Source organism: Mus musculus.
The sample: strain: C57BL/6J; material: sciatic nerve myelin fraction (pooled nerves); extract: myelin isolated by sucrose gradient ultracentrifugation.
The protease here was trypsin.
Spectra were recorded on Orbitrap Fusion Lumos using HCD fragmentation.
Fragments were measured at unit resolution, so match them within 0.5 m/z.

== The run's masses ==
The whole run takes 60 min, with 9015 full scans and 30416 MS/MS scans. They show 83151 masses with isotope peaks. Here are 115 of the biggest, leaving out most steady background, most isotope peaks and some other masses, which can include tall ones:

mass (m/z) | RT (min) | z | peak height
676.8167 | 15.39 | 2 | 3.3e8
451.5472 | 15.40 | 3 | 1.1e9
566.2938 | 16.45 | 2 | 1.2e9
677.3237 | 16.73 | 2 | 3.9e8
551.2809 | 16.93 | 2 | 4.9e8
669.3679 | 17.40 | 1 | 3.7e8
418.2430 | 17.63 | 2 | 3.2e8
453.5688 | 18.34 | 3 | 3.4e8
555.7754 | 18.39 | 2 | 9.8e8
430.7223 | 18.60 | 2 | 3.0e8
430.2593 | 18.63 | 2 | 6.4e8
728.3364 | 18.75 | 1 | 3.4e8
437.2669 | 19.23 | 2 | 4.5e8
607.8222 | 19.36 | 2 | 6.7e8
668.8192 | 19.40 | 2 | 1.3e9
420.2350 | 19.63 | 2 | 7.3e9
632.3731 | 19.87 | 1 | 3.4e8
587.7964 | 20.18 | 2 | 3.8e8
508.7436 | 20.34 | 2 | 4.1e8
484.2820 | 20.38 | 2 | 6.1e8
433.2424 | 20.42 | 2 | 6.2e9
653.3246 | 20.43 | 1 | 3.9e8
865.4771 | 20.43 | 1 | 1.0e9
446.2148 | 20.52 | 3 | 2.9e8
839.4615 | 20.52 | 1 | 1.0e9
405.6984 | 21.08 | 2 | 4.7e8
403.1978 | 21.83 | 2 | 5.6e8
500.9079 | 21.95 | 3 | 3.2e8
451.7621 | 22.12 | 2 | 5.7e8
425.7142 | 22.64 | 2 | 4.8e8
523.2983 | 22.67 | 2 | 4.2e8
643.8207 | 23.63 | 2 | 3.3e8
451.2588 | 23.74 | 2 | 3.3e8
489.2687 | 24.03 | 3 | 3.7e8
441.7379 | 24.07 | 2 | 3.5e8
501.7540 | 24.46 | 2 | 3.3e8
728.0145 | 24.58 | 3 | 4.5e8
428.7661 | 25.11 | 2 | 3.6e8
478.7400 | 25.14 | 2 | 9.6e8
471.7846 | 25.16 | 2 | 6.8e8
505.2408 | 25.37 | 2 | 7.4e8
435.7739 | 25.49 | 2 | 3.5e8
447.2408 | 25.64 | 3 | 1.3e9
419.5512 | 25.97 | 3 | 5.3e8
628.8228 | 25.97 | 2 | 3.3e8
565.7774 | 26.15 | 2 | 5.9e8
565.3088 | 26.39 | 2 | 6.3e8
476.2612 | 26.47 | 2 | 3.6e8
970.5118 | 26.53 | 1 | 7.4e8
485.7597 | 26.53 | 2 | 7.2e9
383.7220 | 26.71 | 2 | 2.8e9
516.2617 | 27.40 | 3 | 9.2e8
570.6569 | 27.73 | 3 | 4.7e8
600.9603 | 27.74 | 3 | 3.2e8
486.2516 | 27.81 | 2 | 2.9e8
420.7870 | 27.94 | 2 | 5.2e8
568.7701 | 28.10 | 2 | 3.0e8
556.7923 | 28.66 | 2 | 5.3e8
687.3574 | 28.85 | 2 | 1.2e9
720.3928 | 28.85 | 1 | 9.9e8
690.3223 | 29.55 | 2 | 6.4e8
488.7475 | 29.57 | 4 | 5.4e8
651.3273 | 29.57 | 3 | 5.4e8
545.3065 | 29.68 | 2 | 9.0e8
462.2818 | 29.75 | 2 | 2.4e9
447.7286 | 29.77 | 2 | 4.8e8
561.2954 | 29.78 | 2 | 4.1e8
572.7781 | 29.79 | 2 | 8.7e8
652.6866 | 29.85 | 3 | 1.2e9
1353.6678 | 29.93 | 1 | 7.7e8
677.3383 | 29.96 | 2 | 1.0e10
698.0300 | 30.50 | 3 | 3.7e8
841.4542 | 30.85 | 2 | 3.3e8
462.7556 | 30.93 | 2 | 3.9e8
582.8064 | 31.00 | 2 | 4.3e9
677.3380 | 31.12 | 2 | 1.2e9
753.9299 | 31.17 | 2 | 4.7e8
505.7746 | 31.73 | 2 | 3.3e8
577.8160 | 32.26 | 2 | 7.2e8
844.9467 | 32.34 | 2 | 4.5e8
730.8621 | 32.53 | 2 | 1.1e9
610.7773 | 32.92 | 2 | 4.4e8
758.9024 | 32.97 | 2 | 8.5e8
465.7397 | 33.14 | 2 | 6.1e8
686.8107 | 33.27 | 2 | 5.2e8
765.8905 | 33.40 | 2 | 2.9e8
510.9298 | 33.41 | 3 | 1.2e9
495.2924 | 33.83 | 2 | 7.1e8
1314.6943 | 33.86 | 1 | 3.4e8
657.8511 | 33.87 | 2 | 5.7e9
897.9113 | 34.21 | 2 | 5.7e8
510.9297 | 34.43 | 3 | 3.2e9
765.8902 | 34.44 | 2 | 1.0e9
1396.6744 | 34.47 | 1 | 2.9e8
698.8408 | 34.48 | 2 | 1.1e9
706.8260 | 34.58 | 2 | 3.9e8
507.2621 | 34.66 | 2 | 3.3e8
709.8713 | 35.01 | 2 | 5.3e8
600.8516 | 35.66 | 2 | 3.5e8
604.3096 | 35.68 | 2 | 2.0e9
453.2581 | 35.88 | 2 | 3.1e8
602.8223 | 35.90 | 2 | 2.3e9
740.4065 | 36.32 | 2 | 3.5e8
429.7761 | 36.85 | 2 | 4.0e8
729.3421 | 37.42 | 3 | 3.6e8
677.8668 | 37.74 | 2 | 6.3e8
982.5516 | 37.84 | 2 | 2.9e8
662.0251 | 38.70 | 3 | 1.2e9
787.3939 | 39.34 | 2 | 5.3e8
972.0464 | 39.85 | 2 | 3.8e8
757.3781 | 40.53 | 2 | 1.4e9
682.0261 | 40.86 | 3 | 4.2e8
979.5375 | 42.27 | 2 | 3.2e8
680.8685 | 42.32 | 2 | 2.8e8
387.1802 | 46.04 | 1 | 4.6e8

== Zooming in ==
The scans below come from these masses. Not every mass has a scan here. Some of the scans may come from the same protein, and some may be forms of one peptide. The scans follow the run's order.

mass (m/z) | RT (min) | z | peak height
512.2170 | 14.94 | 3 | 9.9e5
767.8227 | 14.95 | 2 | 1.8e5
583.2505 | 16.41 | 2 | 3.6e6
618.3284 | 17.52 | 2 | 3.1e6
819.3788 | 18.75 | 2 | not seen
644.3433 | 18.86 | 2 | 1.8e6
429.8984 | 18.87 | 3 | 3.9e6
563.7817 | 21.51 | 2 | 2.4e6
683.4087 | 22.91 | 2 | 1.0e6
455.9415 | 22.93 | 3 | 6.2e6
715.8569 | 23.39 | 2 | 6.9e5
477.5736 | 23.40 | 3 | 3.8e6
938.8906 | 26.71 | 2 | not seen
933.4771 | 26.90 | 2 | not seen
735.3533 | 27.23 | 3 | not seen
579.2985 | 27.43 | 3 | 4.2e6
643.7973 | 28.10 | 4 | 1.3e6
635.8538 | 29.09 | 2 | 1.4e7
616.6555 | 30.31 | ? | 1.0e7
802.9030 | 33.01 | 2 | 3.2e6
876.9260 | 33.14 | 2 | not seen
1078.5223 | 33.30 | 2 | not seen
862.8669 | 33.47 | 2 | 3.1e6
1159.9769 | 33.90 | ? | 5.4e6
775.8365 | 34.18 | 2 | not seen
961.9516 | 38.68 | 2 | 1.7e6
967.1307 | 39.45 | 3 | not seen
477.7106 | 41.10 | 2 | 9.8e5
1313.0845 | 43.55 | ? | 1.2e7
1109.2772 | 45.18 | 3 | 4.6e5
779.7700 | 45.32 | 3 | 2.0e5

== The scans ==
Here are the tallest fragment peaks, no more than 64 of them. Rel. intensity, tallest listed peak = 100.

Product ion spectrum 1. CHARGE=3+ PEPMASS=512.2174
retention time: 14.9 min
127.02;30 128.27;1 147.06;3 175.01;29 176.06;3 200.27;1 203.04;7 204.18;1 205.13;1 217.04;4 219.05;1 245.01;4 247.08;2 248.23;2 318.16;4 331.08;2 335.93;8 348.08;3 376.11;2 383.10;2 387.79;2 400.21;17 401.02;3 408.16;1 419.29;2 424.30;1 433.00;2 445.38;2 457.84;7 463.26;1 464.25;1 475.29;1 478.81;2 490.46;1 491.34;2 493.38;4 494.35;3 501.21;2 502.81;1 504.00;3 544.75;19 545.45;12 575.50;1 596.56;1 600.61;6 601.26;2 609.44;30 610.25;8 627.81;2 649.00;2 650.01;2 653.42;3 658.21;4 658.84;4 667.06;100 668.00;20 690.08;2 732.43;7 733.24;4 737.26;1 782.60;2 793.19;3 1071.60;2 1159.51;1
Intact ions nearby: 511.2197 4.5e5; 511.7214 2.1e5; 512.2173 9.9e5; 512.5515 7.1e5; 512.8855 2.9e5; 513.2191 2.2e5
Sequence: AMDECADEGGRPQR
Certainty: 99%
Annotation:
ion	m/z
y1	175.01
y3	400.21
y6 2+	335.93
y8 2+	457.84
y9 2+	493.38
y10 2+	544.75
y11 2+	609.44
y12 2+	667.06
y13 2+	732.43
b2	203.04
b3	318.16
y6-NH3	653.42
y3 iso1	401.02

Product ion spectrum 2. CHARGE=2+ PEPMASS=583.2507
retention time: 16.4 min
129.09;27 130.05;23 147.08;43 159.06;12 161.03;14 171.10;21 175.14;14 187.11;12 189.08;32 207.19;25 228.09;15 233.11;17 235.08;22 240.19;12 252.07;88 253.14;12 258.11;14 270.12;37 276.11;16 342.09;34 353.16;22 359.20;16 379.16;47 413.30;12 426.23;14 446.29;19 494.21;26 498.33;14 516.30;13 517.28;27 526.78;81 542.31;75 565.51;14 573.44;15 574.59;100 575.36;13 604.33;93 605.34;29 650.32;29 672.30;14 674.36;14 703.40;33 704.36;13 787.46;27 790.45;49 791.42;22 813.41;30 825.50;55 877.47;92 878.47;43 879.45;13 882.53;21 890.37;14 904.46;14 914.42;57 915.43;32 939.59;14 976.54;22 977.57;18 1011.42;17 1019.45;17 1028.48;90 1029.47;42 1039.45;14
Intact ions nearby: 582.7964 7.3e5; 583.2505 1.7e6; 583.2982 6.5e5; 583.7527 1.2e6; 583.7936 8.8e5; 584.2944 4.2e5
Sequence: HNTYGVDCEK
Certainty: 99%
Annotation:
ion	m/z
y1	147.08
y2	276.11
y3	379.16
y4	494.21
y6	650.32
y7	813.41
y8	914.42
y9	1028.48
b2	252.07
b3	353.16
b4	516.30
b6	672.30
b7	787.46
b8	890.37
b9	1019.45
y1-H2O	129.09
y9-NH3	1011.42
b2-NH3	235.08
b4-H2O	498.33
precursor-H2O 2+	574.59
y8 iso1	915.43
y9 iso1	1029.47

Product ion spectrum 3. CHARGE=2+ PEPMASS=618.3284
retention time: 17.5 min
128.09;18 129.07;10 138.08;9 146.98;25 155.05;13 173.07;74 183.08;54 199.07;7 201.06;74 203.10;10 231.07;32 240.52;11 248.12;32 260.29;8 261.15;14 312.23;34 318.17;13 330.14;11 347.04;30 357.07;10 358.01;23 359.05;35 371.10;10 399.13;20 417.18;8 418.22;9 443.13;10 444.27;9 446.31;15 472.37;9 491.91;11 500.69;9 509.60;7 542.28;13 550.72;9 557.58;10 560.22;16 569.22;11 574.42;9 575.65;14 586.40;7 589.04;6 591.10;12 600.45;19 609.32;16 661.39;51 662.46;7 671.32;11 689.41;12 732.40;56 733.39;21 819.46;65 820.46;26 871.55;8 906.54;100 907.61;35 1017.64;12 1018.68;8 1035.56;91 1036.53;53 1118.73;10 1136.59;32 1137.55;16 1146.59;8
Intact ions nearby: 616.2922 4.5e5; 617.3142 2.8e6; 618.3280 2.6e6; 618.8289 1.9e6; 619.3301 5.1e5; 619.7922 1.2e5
Sequence: VTESSASQVVTK
Certainty: 99%
Annotation:
ion	m/z
y1	146.98
y2	248.12
y4	446.31
y5	574.42
y6	661.39
y7	732.40
y8	819.46
y9	906.54
y10	1035.56
y11	1136.59
b2	201.06
b3	330.14
b4	417.18
b2-H2O	183.08
b3-H2O	312.23
b4-H2O	399.13
a2	173.07
precursor-H2O 2+	609.32
y6 iso1	662.46
y7 iso1	733.39
y8 iso1	820.46
y9 iso1	907.61
y10 iso1	1036.53
y11 iso1	1137.55

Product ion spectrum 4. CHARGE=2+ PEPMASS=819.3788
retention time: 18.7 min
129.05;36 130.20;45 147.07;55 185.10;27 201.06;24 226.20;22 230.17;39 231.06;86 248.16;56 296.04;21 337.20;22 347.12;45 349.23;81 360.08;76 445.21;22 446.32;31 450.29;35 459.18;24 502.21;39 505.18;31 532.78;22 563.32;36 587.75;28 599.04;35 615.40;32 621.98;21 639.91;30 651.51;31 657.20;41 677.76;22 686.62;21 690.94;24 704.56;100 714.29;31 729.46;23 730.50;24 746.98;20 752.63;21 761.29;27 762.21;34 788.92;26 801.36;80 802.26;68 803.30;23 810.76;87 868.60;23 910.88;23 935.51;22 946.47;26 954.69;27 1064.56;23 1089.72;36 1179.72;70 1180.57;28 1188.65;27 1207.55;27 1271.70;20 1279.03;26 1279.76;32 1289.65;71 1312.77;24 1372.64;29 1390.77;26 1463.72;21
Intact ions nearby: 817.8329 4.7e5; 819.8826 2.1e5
Sequence: DDEVDETREVTTTK
Certainty: 99%
Annotation:
ion	m/z
y1	147.07
y2	248.16
y3	349.23
y4	450.29
y8	935.51
y9	1064.56
y9 2+	532.78
y10	1179.72
y11 2+	639.91
y12 2+	704.56
y13 2+	762.21
b2	231.06
b3	360.08
b4	459.18
b10	1188.65
b11	1289.65
y1-H2O	129.05
b12-H2O	1372.64
a13	1463.72
b12 or y12-NH3	1390.77
precursor-H2O 2+	810.76
y10 iso1	1180.57

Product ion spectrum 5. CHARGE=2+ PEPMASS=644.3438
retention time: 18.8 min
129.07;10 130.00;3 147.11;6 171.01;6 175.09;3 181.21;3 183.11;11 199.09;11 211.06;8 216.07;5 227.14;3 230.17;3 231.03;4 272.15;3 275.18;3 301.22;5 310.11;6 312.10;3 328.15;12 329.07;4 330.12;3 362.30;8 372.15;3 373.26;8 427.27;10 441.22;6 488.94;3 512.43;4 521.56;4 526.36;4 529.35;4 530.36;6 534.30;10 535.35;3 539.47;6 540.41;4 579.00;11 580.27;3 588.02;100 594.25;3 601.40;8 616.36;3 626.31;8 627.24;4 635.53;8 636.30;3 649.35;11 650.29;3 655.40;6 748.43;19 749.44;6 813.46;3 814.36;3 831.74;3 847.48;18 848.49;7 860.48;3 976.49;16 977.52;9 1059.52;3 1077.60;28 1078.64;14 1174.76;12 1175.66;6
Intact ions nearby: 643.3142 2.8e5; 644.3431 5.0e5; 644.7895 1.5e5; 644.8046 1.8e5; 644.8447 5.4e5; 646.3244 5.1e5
Sequence: IPTEVVDGDSKK
Certainty: 99%
Annotation:
ion	m/z
y1	147.11
y2	275.18
y3	362.30
y5	534.30
y6	649.35
y7	748.43
y8	847.48
y9	976.49
y9 2+	488.94
y10	1077.60
y10 2+	539.47
y11	1174.76
y11 2+	588.02
b2	211.06
b3	312.10
b4	441.22
y1-H2O	129.07
y10-H2O	1059.52
y11-H2O 2+	579.00
a2	183.11
a5	512.43
precursor-H2O 2+	635.53
y5 iso1	535.35
y6 iso1	650.29
y7 iso1	749.44
y8 iso1	848.49
y9 iso1	977.52
y10 iso1	1078.64
y11 iso1	1175.66

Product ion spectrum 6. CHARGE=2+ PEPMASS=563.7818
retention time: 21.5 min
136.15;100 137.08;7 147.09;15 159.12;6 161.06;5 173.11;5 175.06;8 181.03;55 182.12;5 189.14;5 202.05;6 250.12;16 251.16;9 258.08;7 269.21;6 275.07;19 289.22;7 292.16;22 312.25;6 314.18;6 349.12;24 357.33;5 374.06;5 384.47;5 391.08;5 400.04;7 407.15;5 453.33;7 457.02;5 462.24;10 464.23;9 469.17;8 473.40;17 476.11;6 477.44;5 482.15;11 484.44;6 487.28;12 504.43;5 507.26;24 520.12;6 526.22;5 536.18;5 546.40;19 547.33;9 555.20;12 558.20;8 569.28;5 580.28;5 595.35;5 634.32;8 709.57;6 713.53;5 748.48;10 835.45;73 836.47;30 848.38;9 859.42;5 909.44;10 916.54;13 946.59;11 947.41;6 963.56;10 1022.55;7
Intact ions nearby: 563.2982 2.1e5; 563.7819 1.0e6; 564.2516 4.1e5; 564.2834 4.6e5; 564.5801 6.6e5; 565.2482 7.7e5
Sequence: YQSNATLVCK
Certainty: 99%
Annotation:
ion	m/z
y1	147.09
y2	250.12
y3	349.12
y4	462.24
y6	634.32
y7	748.48
y8	835.45
y9	963.56
b2	292.16
y9-H2O 2+	473.40
b2-NH3	275.07
b4-NH3	476.11
b8-H2O	859.42
y8 iso1	836.47

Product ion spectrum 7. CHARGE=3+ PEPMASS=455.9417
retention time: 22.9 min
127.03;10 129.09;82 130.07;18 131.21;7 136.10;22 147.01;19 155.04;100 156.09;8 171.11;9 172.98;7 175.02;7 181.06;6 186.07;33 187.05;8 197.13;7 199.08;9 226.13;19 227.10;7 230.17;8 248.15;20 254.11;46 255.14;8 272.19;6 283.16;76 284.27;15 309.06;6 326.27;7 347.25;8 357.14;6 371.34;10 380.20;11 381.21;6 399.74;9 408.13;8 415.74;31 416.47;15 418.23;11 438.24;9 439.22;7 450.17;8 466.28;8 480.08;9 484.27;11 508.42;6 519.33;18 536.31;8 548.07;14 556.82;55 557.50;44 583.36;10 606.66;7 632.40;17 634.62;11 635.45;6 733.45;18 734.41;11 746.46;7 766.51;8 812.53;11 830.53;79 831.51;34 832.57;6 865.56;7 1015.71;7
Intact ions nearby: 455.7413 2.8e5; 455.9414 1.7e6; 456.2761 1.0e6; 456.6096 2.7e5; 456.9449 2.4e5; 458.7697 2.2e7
Sequence: PGVPGKPTITAVTK
Certainty: 99%
Annotation:
ion	m/z
y1	147.01
y2	248.15
y3	347.25
y4	418.23
y5	519.33
y6	632.40
y7	733.45
y8	830.53
y8 2+	415.74
y9 2+	480.08
y10	1015.71
y10 2+	508.42
y11 2+	556.82
b2	155.04
b3	254.11
b5	408.13
b6	536.31
y1-H2O	129.09
y2-H2O	230.17
a2	127.03
a3	226.13
a5	380.20
precursor-H2O 3+	450.17
y8 iso1	831.51

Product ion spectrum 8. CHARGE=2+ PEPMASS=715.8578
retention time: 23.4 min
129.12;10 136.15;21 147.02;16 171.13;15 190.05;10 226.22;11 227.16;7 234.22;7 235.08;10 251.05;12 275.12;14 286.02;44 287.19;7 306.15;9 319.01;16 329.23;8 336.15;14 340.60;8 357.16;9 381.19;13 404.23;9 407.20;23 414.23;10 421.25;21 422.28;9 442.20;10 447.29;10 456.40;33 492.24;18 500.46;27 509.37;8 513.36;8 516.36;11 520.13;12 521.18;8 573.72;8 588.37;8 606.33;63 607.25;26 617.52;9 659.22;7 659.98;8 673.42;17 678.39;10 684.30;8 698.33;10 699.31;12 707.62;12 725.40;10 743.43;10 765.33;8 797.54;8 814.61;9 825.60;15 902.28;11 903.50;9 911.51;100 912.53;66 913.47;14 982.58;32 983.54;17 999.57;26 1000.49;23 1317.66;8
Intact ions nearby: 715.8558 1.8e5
Sequence: LGDYAPAHPQFSK
Certainty: 99%
Annotation:
ion	m/z
y1	147.02
y2	234.22
y3	381.19
y4	509.37
y5	606.33
y6	743.43
y8	911.51
y8 2+	456.40
y9	982.58
y12	1317.66
y12 2+	659.22
b2	171.13
b3	286.02
b5	520.13
y1-H2O	129.12
y5-H2O	588.37
y6-H2O	725.40
a4	421.25
a5 or y4-NH3	492.24
Imm-Y	136.15
y5 iso1	607.25
y8 iso1	912.53
y9 iso1	983.54

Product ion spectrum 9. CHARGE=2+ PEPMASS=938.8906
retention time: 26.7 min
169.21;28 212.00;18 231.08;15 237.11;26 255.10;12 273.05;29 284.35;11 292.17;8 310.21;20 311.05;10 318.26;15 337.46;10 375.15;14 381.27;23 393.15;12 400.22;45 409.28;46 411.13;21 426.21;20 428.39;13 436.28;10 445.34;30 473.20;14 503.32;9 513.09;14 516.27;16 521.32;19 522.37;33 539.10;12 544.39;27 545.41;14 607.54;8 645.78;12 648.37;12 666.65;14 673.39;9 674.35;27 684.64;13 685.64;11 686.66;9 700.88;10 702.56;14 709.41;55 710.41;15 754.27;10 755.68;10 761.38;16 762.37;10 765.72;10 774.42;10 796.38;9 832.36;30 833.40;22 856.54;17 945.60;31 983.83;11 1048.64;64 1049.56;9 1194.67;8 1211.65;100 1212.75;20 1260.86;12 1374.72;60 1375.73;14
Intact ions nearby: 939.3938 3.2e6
Sequence: DDSGQYYCIASNDAGAAR
Certainty: 99%
Annotation:
ion	m/z
y5	445.34
y7	674.35
y8	761.38
y9	832.36
y10	945.60
y11	1048.64
y12	1211.65
y13	1374.72
b2	231.08
b3	318.26
b4	375.15
b5	503.32
b6-H2O	648.37
y8 iso1	762.37
y11 iso1	1049.56
y12 iso1	1212.75
y13 iso1	1375.73

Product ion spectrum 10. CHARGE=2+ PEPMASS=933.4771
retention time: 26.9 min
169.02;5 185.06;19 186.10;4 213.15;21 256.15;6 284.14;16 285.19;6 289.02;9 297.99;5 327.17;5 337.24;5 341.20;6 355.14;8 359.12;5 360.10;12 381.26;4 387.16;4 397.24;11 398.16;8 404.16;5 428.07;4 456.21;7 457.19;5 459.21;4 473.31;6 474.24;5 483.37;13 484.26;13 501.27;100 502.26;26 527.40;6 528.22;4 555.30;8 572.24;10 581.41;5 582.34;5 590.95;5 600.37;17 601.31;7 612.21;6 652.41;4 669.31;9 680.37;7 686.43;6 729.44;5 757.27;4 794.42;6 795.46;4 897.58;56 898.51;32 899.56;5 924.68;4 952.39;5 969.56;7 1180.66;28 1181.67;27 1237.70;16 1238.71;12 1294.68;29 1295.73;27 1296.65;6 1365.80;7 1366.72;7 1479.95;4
Sequence: VLACNAGGPGEPAEVPGTVK
Certainty: 99%
Annotation:
ion	m/z
y4	404.16
y6	600.37
y7	729.44
y9	897.58
y12	1180.66
y12 2+	590.95
y13	1237.70
y14	1294.68
b2	213.15
b3	284.14
b4	387.16
b6	572.24
b8	686.43
b11	969.56
b6-NH3	555.30
b7-NH3	612.21
b8-NH3	669.31
b11-NH3	952.39
a2	185.06
a3	256.15
a5	473.31
y5-H2O or b5-H2O	483.37
b5-NH3 or y5-NH3	484.26
y5 or b5	501.27
y9 iso1	898.51
y12 iso1	1181.67
y13 iso1	1238.71
y14 iso1	1295.73

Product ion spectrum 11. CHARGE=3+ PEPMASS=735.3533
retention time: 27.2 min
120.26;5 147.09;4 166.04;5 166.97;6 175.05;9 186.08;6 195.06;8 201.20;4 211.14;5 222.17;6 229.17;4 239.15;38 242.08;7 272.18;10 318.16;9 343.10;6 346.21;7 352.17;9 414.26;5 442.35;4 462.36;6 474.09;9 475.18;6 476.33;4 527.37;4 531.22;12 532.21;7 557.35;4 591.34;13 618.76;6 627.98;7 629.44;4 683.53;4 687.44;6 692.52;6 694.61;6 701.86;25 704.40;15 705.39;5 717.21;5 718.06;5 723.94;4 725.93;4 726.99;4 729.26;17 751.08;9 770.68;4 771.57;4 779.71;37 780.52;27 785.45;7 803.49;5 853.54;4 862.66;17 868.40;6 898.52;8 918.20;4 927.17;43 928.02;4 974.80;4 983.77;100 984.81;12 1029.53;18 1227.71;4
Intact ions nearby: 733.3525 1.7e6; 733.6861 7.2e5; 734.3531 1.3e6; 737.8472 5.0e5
Sequence: THIEQRPDCSSFVIESAER
Certainty: 99%
Annotation:
ion	m/z
y1	175.05
y4	462.36
y5	591.34
y6	704.40
y7	803.49
y11	1227.71
y15 2+	862.66
y16 2+	927.17
y17 2+	983.77
b2	239.15
b3	352.17
b11 2+	627.98
b13 2+	751.08
y6-NH3	687.44
y7-H2O	785.45
a2	211.14
y6 iso1	705.39

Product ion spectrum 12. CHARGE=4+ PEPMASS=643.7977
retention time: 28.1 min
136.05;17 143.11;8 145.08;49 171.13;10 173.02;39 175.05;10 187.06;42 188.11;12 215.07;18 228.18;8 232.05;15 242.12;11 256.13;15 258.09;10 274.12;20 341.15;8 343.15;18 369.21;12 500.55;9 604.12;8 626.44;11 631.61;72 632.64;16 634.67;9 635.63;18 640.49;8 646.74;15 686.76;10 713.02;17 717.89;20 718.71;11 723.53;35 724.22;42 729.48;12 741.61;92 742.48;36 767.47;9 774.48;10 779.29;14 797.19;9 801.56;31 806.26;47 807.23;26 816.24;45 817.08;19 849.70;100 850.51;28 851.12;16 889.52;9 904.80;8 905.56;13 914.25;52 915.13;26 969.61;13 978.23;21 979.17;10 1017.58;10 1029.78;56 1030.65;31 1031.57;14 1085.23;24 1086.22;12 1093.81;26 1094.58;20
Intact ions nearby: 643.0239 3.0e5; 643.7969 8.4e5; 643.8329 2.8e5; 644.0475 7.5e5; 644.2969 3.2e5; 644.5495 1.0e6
Sequence: TATLQCQESEGYPRPHYSWYR
Certainty: 99%
Annotation:
ion	m/z
y1	175.05
y5	774.48
y9 2+	631.61
y10 2+	713.02
y11 2+	741.61
y12 2+	806.26
y13 2+	849.70
y14 2+	914.25
y15 2+	978.23
y16 2+	1029.78
y16 3+	686.76
y17 2+	1093.81
b2	173.02
b3	274.12
b3-H2O	256.13
b4-H2O	369.21
a2	145.08
y17 3+ or b7-NH3	729.48
Imm-Y	136.05

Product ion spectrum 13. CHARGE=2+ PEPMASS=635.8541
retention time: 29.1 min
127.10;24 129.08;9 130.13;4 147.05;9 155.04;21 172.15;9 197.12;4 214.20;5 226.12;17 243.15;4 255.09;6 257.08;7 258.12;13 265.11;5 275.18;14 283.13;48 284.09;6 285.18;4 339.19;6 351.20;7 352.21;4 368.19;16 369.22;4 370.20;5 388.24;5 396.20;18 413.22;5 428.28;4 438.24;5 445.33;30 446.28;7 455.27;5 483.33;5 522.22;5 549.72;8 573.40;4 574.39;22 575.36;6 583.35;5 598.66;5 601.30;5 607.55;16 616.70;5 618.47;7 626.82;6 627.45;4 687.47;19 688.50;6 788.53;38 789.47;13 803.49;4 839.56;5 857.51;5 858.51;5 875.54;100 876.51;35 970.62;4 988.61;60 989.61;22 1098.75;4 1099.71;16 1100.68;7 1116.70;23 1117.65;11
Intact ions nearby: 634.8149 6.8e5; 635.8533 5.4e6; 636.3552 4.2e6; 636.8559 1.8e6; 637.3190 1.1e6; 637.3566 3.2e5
Sequence: GPQLSTLEGLQK
Certainty: 99%
Annotation:
ion	m/z
y1	147.05
y2	275.18
y3	388.24
y4	445.33
y5	574.39
y6	687.47
y7	788.53
y8	875.54
y8 2+	438.24
y9	988.61
y10	1116.70
y11 2+	607.55
b2	155.04
b3	283.13
b4	396.20
b5	483.33
y1-H2O	129.08
y2-NH3	258.12
y3-H2O	370.20
y4-NH3	428.28
y8-H2O	857.51
y9-H2O	970.62
y10-H2O	1098.75
y10-NH3	1099.71
b3-H2O	265.11
a2	127.10
a3	255.09
a4	368.19
a5	455.27
y4 iso1	446.28
y5 iso1	575.36
y6 iso1	688.50
y7 iso1	789.47
y8 iso1	876.51
y9 iso1	989.61
y10-NH3 iso1	1100.68
y10 iso1	1117.65

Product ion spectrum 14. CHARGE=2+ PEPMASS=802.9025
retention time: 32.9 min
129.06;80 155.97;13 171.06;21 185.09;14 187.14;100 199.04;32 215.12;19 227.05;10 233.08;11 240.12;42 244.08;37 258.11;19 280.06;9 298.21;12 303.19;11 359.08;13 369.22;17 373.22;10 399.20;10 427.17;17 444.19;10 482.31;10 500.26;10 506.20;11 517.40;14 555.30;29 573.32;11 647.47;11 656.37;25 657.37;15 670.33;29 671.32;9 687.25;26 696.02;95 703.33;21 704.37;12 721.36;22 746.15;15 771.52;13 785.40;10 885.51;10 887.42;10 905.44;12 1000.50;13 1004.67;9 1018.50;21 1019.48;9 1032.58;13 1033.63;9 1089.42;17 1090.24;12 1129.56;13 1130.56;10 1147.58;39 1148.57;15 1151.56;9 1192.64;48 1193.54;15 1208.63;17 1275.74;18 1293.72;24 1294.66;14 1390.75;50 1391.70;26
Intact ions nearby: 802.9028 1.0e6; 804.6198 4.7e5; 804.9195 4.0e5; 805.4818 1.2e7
Sequence: TLPTGCFNTPSIEKP
Certainty: 99%
Annotation:
ion	m/z
y2	244.08
y3	373.22
y6	670.33
y7	771.52
y8	885.51
y11	1192.64
y12	1293.72
y12 2+	647.47
y13	1390.75
y13 2+	696.02
b2	215.12
a2	187.14
b6-H2O or y5-H2O	555.30
b6 or y5	573.32
y9 or b10	1032.58
y6 iso1	671.32
y11 iso1	1193.54
y12 iso1	1294.66
y13 iso1	1391.70

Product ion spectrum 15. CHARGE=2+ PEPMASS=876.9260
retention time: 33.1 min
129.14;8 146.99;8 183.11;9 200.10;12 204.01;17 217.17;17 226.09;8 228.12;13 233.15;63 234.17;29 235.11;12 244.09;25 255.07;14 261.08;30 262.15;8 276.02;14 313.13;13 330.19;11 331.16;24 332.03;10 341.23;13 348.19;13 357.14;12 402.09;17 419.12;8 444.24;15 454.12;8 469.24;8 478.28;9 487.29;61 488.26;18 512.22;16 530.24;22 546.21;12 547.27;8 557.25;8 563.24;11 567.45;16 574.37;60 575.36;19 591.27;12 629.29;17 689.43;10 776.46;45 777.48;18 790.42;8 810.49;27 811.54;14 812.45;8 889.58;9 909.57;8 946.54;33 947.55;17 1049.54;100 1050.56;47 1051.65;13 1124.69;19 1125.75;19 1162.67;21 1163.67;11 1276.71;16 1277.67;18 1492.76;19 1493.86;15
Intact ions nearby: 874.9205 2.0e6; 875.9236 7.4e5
Sequence: IFSENICGLSDSPGVSK
Certainty: 99%
Annotation:
ion	m/z
y1	146.99
y2	234.17
y5	487.29
y6	574.37
y7	689.43
y8	776.46
y9	889.58
y10	946.54
y11	1049.54
y12	1162.67
y13	1276.71
y15	1492.76
b2	261.08
b3	348.19
b5	591.27
y1-H2O	129.14
y2-NH3	217.17
y5-H2O	469.24
y6-NH3	557.25
b3-H2O	330.19
b7-NH3	790.42
a2	233.15
a5	563.24
y5 iso1	488.26
y6 iso1	575.36
y8 iso1	777.48
y10 iso1	947.55
y11 iso1	1050.56
y12 iso1	1163.67
y15 iso1	1493.86

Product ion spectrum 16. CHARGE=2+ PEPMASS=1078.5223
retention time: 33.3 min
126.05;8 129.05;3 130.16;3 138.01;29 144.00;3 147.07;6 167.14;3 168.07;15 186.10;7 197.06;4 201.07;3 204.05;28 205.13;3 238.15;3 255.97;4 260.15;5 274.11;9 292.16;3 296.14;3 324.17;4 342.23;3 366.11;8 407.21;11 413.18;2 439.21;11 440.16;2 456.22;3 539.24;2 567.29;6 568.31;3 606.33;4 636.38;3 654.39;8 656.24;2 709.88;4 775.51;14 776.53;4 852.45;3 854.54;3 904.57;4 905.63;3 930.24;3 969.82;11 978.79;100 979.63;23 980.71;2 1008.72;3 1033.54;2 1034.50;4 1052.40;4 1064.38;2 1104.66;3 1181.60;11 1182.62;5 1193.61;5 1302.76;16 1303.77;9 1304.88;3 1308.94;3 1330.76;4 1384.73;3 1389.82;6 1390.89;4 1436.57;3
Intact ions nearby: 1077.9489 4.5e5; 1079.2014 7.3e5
Sequence: EAPPEDQSPTAEEPTGIFLK
Certainty: 99%
Annotation:
ion	m/z
y1	147.07
y2	260.15
y3	407.21
y7	775.51
y8	904.57
y9	1033.54
y10	1104.66
y12	1302.76
y13	1389.82
y18 2+	978.79
b2	201.07
b8	854.54
b10	1052.40
y1-H2O	129.05
y1-NH3	130.16
y18-H2O 2+	969.82
b10-H2O	1034.50
y7 iso1	776.53
y12 iso1	1303.77
y13 iso1	1390.89

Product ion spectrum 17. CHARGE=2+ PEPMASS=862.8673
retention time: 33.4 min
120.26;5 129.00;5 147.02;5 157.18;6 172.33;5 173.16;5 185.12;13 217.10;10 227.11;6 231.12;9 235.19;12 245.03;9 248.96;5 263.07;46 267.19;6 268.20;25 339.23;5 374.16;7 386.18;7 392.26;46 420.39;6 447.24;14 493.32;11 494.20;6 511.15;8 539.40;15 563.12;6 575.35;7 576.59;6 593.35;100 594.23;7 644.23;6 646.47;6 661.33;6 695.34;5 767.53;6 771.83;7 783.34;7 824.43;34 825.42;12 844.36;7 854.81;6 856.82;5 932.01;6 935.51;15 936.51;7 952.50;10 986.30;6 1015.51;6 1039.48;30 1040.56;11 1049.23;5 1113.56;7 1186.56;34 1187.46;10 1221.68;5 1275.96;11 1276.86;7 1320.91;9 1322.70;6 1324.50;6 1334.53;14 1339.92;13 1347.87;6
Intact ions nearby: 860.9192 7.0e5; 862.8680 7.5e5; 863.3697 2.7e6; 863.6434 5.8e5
Sequence: FDEFFSQGCAPGYEK
Certainty: 99%
Annotation:
ion	m/z
y1	147.02
y5	593.35
y7	767.53
y8	824.43
y9	952.50
y10	1039.48
y11	1186.56
b2	263.07
b3	392.26
b4	539.40
y5-H2O	575.35
y6-H2O	646.47
y9-NH3	935.51
b2-H2O	245.03
b3-H2O	374.16
a2	235.19
a4 or y10-H2O 2+	511.15
y5 iso1	594.23
y8 iso1	825.42
y9-NH3 iso1	936.51
y10 iso1	1040.56
y11 iso1	1187.46

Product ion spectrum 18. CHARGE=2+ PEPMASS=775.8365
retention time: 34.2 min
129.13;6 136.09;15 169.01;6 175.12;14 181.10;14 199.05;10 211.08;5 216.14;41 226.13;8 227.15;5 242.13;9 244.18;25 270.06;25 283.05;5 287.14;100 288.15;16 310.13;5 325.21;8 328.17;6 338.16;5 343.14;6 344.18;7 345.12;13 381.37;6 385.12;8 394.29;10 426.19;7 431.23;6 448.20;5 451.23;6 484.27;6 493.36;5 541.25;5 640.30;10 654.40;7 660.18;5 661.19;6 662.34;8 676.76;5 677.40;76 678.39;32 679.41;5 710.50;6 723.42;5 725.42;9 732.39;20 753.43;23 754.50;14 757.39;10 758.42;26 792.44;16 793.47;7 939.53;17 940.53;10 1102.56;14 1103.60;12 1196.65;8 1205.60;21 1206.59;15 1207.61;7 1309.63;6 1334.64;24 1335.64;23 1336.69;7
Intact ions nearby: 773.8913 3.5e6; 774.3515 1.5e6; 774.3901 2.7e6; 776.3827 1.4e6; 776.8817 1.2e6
Sequence: SQECYFDPELYR selected as M+1
Certainty: 99%
Annotation:
ion	m/z
y1	175.12
y2	338.16
y3	451.23
y5	677.40
y6	792.44
y7	939.53
y8	1102.56
y9	1205.60
y10	1334.64
b2	216.14
b3	345.12
b4	448.20
b6	758.42
b2-NH3	199.05
b3-NH3	328.17
b4-NH3	431.23
Imm-Y	136.09
y5 iso1	678.39
y6 iso1	793.47
y7 iso1	940.53
y9 iso1	1206.59
y10 iso1	1335.64

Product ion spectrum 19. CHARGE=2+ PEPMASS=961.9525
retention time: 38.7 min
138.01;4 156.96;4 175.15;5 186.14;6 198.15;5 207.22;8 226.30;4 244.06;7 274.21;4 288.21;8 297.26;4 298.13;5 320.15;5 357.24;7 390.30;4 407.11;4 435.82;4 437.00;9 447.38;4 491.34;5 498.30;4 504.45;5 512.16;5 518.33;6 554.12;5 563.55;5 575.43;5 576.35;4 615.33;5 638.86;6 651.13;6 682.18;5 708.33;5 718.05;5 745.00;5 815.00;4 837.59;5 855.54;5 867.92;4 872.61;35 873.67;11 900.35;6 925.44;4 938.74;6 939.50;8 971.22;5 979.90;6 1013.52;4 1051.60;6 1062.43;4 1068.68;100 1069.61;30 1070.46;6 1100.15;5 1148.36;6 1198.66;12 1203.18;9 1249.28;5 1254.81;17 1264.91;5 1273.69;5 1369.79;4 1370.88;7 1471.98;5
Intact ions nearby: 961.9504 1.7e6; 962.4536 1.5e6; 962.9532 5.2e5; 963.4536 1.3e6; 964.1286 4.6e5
Sequence: FSCDTDGEPVPTVTWLR
Certainty: 99%
Annotation:
ion	m/z
y1	175.15
y2	288.21
y4	575.43
y7	872.61
y9	1068.68
y11	1254.81
y12	1369.79
b5	554.12
b11	1148.36
b3-H2O	320.15
b6-H2O	651.13
b7-H2O	708.33
a2	207.22
y7 iso1	873.67
y9 iso1	1069.61

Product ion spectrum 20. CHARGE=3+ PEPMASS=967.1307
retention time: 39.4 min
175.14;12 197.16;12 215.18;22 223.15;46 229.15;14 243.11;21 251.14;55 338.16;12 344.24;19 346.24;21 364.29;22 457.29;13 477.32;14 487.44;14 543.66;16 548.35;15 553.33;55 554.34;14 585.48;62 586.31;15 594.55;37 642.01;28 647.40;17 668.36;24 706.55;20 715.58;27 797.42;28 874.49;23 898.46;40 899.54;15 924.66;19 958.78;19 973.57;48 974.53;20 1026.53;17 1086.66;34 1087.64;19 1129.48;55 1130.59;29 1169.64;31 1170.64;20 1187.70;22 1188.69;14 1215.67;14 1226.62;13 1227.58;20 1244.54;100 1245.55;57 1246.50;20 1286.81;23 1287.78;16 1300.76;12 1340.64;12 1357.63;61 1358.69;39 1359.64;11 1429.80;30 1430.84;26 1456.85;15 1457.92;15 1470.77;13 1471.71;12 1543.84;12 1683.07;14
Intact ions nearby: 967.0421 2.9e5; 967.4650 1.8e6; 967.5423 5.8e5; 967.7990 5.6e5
Sequence: IHYTNTSGVLTLEILDCQTEDGGTYR
Certainty: 99%
Annotation:
ion	m/z
y1	175.14
y2	338.16
y5	553.33
y6	668.36
y7	797.42
y8	898.46
y9	1026.53
y10	1129.48
y11	1244.54
y12	1357.63
y13	1470.77
b2	251.14
b8	874.49
b9	973.57
b9 2+	487.44
b10	1086.66
b11	1187.70
b11 2+	594.55
b12	1300.76
b13	1429.80
b13 2+	715.58
y11-H2O	1226.62
y11-NH3	1227.58
y12-NH3	1340.64
b11-H2O	1169.64
b13-H2O 2+	706.55
a2	223.15
y5 iso1	554.34
y8 iso1	899.54
b9 iso1	974.53
b10 iso1	1087.64
y10 iso1	1130.59
b11 iso1	1188.69
y11 iso1	1245.55
y12 iso1	1358.69
b13 iso1	1430.84
y13 iso1	1471.71

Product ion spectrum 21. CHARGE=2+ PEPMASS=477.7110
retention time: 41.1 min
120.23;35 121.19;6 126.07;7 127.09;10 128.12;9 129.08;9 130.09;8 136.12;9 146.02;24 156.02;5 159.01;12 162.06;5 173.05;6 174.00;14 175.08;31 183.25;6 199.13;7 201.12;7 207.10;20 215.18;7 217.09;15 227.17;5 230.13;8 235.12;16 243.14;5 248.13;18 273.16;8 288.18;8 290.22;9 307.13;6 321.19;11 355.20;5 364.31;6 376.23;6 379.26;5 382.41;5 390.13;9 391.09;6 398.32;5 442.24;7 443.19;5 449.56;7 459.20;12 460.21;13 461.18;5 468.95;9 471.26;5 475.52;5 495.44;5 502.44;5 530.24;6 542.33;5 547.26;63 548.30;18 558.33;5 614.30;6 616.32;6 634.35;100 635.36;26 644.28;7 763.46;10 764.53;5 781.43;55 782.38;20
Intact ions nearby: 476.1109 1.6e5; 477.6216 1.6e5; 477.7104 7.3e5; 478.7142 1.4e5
Sequence: [+42.0106]-MFSAWDR
Certainty: 98%
Annotation:
ion	m/z
y1	175.08
y2	290.22
y4	547.26
y5	634.35
y6	781.43
b1	174.00
b2	321.19
y2-NH3	273.16
y3-NH3	459.20
y4-NH3	530.24
y5-H2O	616.32
b3-H2O	390.13
a1	146.02
precursor-H2O 2+	468.95
Imm-F	120.23
Imm-W	159.01
y4 iso1	548.30
y5 iso1	635.36
y6 iso1	782.38

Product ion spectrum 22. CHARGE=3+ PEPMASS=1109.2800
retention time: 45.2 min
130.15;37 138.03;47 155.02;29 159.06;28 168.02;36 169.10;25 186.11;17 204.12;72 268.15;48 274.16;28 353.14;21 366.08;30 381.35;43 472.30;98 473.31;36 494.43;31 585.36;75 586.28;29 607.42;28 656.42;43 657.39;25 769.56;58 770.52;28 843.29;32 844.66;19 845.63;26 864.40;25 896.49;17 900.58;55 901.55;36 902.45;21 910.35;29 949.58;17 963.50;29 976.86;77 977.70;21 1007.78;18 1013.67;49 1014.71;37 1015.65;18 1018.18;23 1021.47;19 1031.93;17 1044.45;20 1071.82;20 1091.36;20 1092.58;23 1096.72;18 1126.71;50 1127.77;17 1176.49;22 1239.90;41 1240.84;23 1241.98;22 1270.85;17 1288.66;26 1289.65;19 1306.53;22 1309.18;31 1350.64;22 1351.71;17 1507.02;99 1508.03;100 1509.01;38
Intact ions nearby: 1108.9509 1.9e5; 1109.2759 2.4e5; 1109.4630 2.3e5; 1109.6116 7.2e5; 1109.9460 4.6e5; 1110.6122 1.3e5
Sequence: TSTMDAQEVETIWTILPAVILIMIALPSLR
Certainty: 90%
Annotation:
ion	m/z
y4	472.30
y5	585.36
y6	656.42
y7	769.56
y8	900.58
y9	1013.67
y10	1126.71
y11	1239.90
y14	1507.02
b6	607.42
b8	864.40
b9	963.50
b10	1092.58
b12	1306.53
b16 2+	910.35
b19 2+	1044.45
b11-NH3	1176.49
b12-H2O	1288.66
Imm-W	159.06
y4 iso1	473.31
y5 iso1	586.28
y7 iso1	770.52
y8 iso1	901.55
y9 iso1	1014.71
y10 iso1	1127.77
y11 iso1	1240.84
b12-H2O iso1	1289.65
y14 iso1	1508.03

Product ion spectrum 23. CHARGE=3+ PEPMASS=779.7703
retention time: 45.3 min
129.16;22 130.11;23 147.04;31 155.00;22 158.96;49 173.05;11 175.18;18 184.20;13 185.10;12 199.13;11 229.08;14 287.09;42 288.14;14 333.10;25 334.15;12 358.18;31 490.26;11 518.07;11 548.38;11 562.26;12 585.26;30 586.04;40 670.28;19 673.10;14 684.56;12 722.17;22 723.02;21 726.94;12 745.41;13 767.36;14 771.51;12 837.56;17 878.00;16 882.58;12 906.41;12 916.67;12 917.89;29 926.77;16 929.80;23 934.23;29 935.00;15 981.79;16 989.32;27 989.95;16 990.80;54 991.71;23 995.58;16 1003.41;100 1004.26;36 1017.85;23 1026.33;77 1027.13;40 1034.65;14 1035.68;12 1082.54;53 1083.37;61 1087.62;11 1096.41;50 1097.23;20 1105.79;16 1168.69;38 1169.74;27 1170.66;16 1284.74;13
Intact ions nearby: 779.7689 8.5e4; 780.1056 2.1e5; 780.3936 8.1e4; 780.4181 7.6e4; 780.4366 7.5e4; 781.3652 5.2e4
Sequence: [+42.0106]-MLALISRLLDWFRSLFWK
Certainty: 99%
Annotation:
ion	m/z
y1	147.04
y2	333.10
y9	1284.74
y14 2+	934.23
y15 2+	990.80
y16 2+	1026.33
y16 3+	684.56
y17 2+	1082.54
y17 3+	722.17
b2	287.09
b3	358.18
b10	1168.69
b15 2+	929.80
b16 2+	1003.41
b17 2+	1096.41
y1-H2O	129.16
y1-NH3	130.11
Imm-W	158.96

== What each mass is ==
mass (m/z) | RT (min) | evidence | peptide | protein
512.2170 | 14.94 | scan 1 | AMDECADEGGRPQR | Lamc1
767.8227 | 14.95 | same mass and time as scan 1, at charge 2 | AMDECADEGGRPQR | Lamc1
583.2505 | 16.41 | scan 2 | HNTYGVDCEK | Lamc1
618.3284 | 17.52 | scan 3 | VTESSASQVVTK | Epb41l3
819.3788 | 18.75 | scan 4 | DDEVDETREVTTTK | Ttn
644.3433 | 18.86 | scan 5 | IPTEVVDGDSKK | Epb41l3
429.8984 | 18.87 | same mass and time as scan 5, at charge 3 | IPTEVVDGDSKK | Epb41l3
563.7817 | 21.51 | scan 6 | YQSNATLVCK | Ttn
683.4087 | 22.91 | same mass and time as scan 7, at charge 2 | PGVPGKPTITAVTK | Ttn
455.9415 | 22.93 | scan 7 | PGVPGKPTITAVTK | Ttn
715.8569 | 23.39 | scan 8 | LGDYAPAHPQFSK | Epb41l3
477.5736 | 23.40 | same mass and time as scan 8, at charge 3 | LGDYAPAHPQFSK | Epb41l3
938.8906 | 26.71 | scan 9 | DDSGQYYCIASNDAGAAR | Jam3
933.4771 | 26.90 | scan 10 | VLACNAGGPGEPAEVPGTVK | Ttn
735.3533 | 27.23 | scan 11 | THIEQRPDCSSFVIESAER | Mybpc2
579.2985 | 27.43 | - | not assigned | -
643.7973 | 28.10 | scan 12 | TATLQCQESEGYPRPHYSWYR | Jam3
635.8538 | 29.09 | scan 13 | GPQLSTLEGLQK | Epb41l3
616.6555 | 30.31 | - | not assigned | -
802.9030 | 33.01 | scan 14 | TLPTGCFNTPSIEKP | Lamc1
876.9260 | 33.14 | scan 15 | IFSENICGLSDSPGVSK | Mybpc2
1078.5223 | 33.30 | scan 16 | EAPPEDQSPTAEEPTGIFLK | Mybpc2
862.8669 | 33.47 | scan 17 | FDEFFSQGCAPGYEK | Tf
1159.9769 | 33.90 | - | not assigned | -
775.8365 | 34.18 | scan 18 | SQECYFDPELYR selected as M+1 | Lamc1
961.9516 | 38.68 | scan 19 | FSCDTDGEPVPTVTWLR | Ttn
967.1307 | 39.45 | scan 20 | IHYTNTSGVLTLEILDCQTEDGGTYR | Ttn
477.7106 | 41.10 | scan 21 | [+42.0106]-MFSAWDR | Cmtm5
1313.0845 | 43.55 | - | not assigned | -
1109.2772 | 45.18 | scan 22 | TSTMDAQEVETIWTILPAVILIMIALPSLR | Mtco2
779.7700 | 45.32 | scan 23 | [+42.0106]-MLALISRLLDWFRSLFWK | Arl8b

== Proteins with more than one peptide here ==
- Scans 1, 2, 14 and 18: 4 peptides of Laminin subunit gamma-1 (Lamc1, P02468). These scans cover residues 34-47, 307-316, 346-357 and 1593-1607 of its 1607 residues.
- Scans 3, 5, 8 and 13: 4 peptides of Erythrocyte membrane protein band 4.1 like 3 (Epb41l3, A0A5F8MPE1). These scans cover residues 516-527, 602-613, 683-695 and 736-747 of its 1052 residues.
- Scans 4, 6, 7, 10, 19 and 20: 6 peptides of Titin (Ttn, A2ASS6). These scans cover residues 31896-31915, 32614-32627, 32730-32739, 33014-33027, 34209-34234 and 34369-34385 of its 35213 residues.
- Scans 9 and 12: 2 peptides of Junctional adhesion molecule C (Jam3, Q9D8B7). These scans cover residues 155-175 and 212-229 of its 310 residues.
- Scans 11, 15 and 16: 3 peptides of Myosin-binding protein C, fast-type (Mybpc2, Q5XKE0). These scans cover residues 33-52, 587-605 and 1001-1017 of its 1136 residues.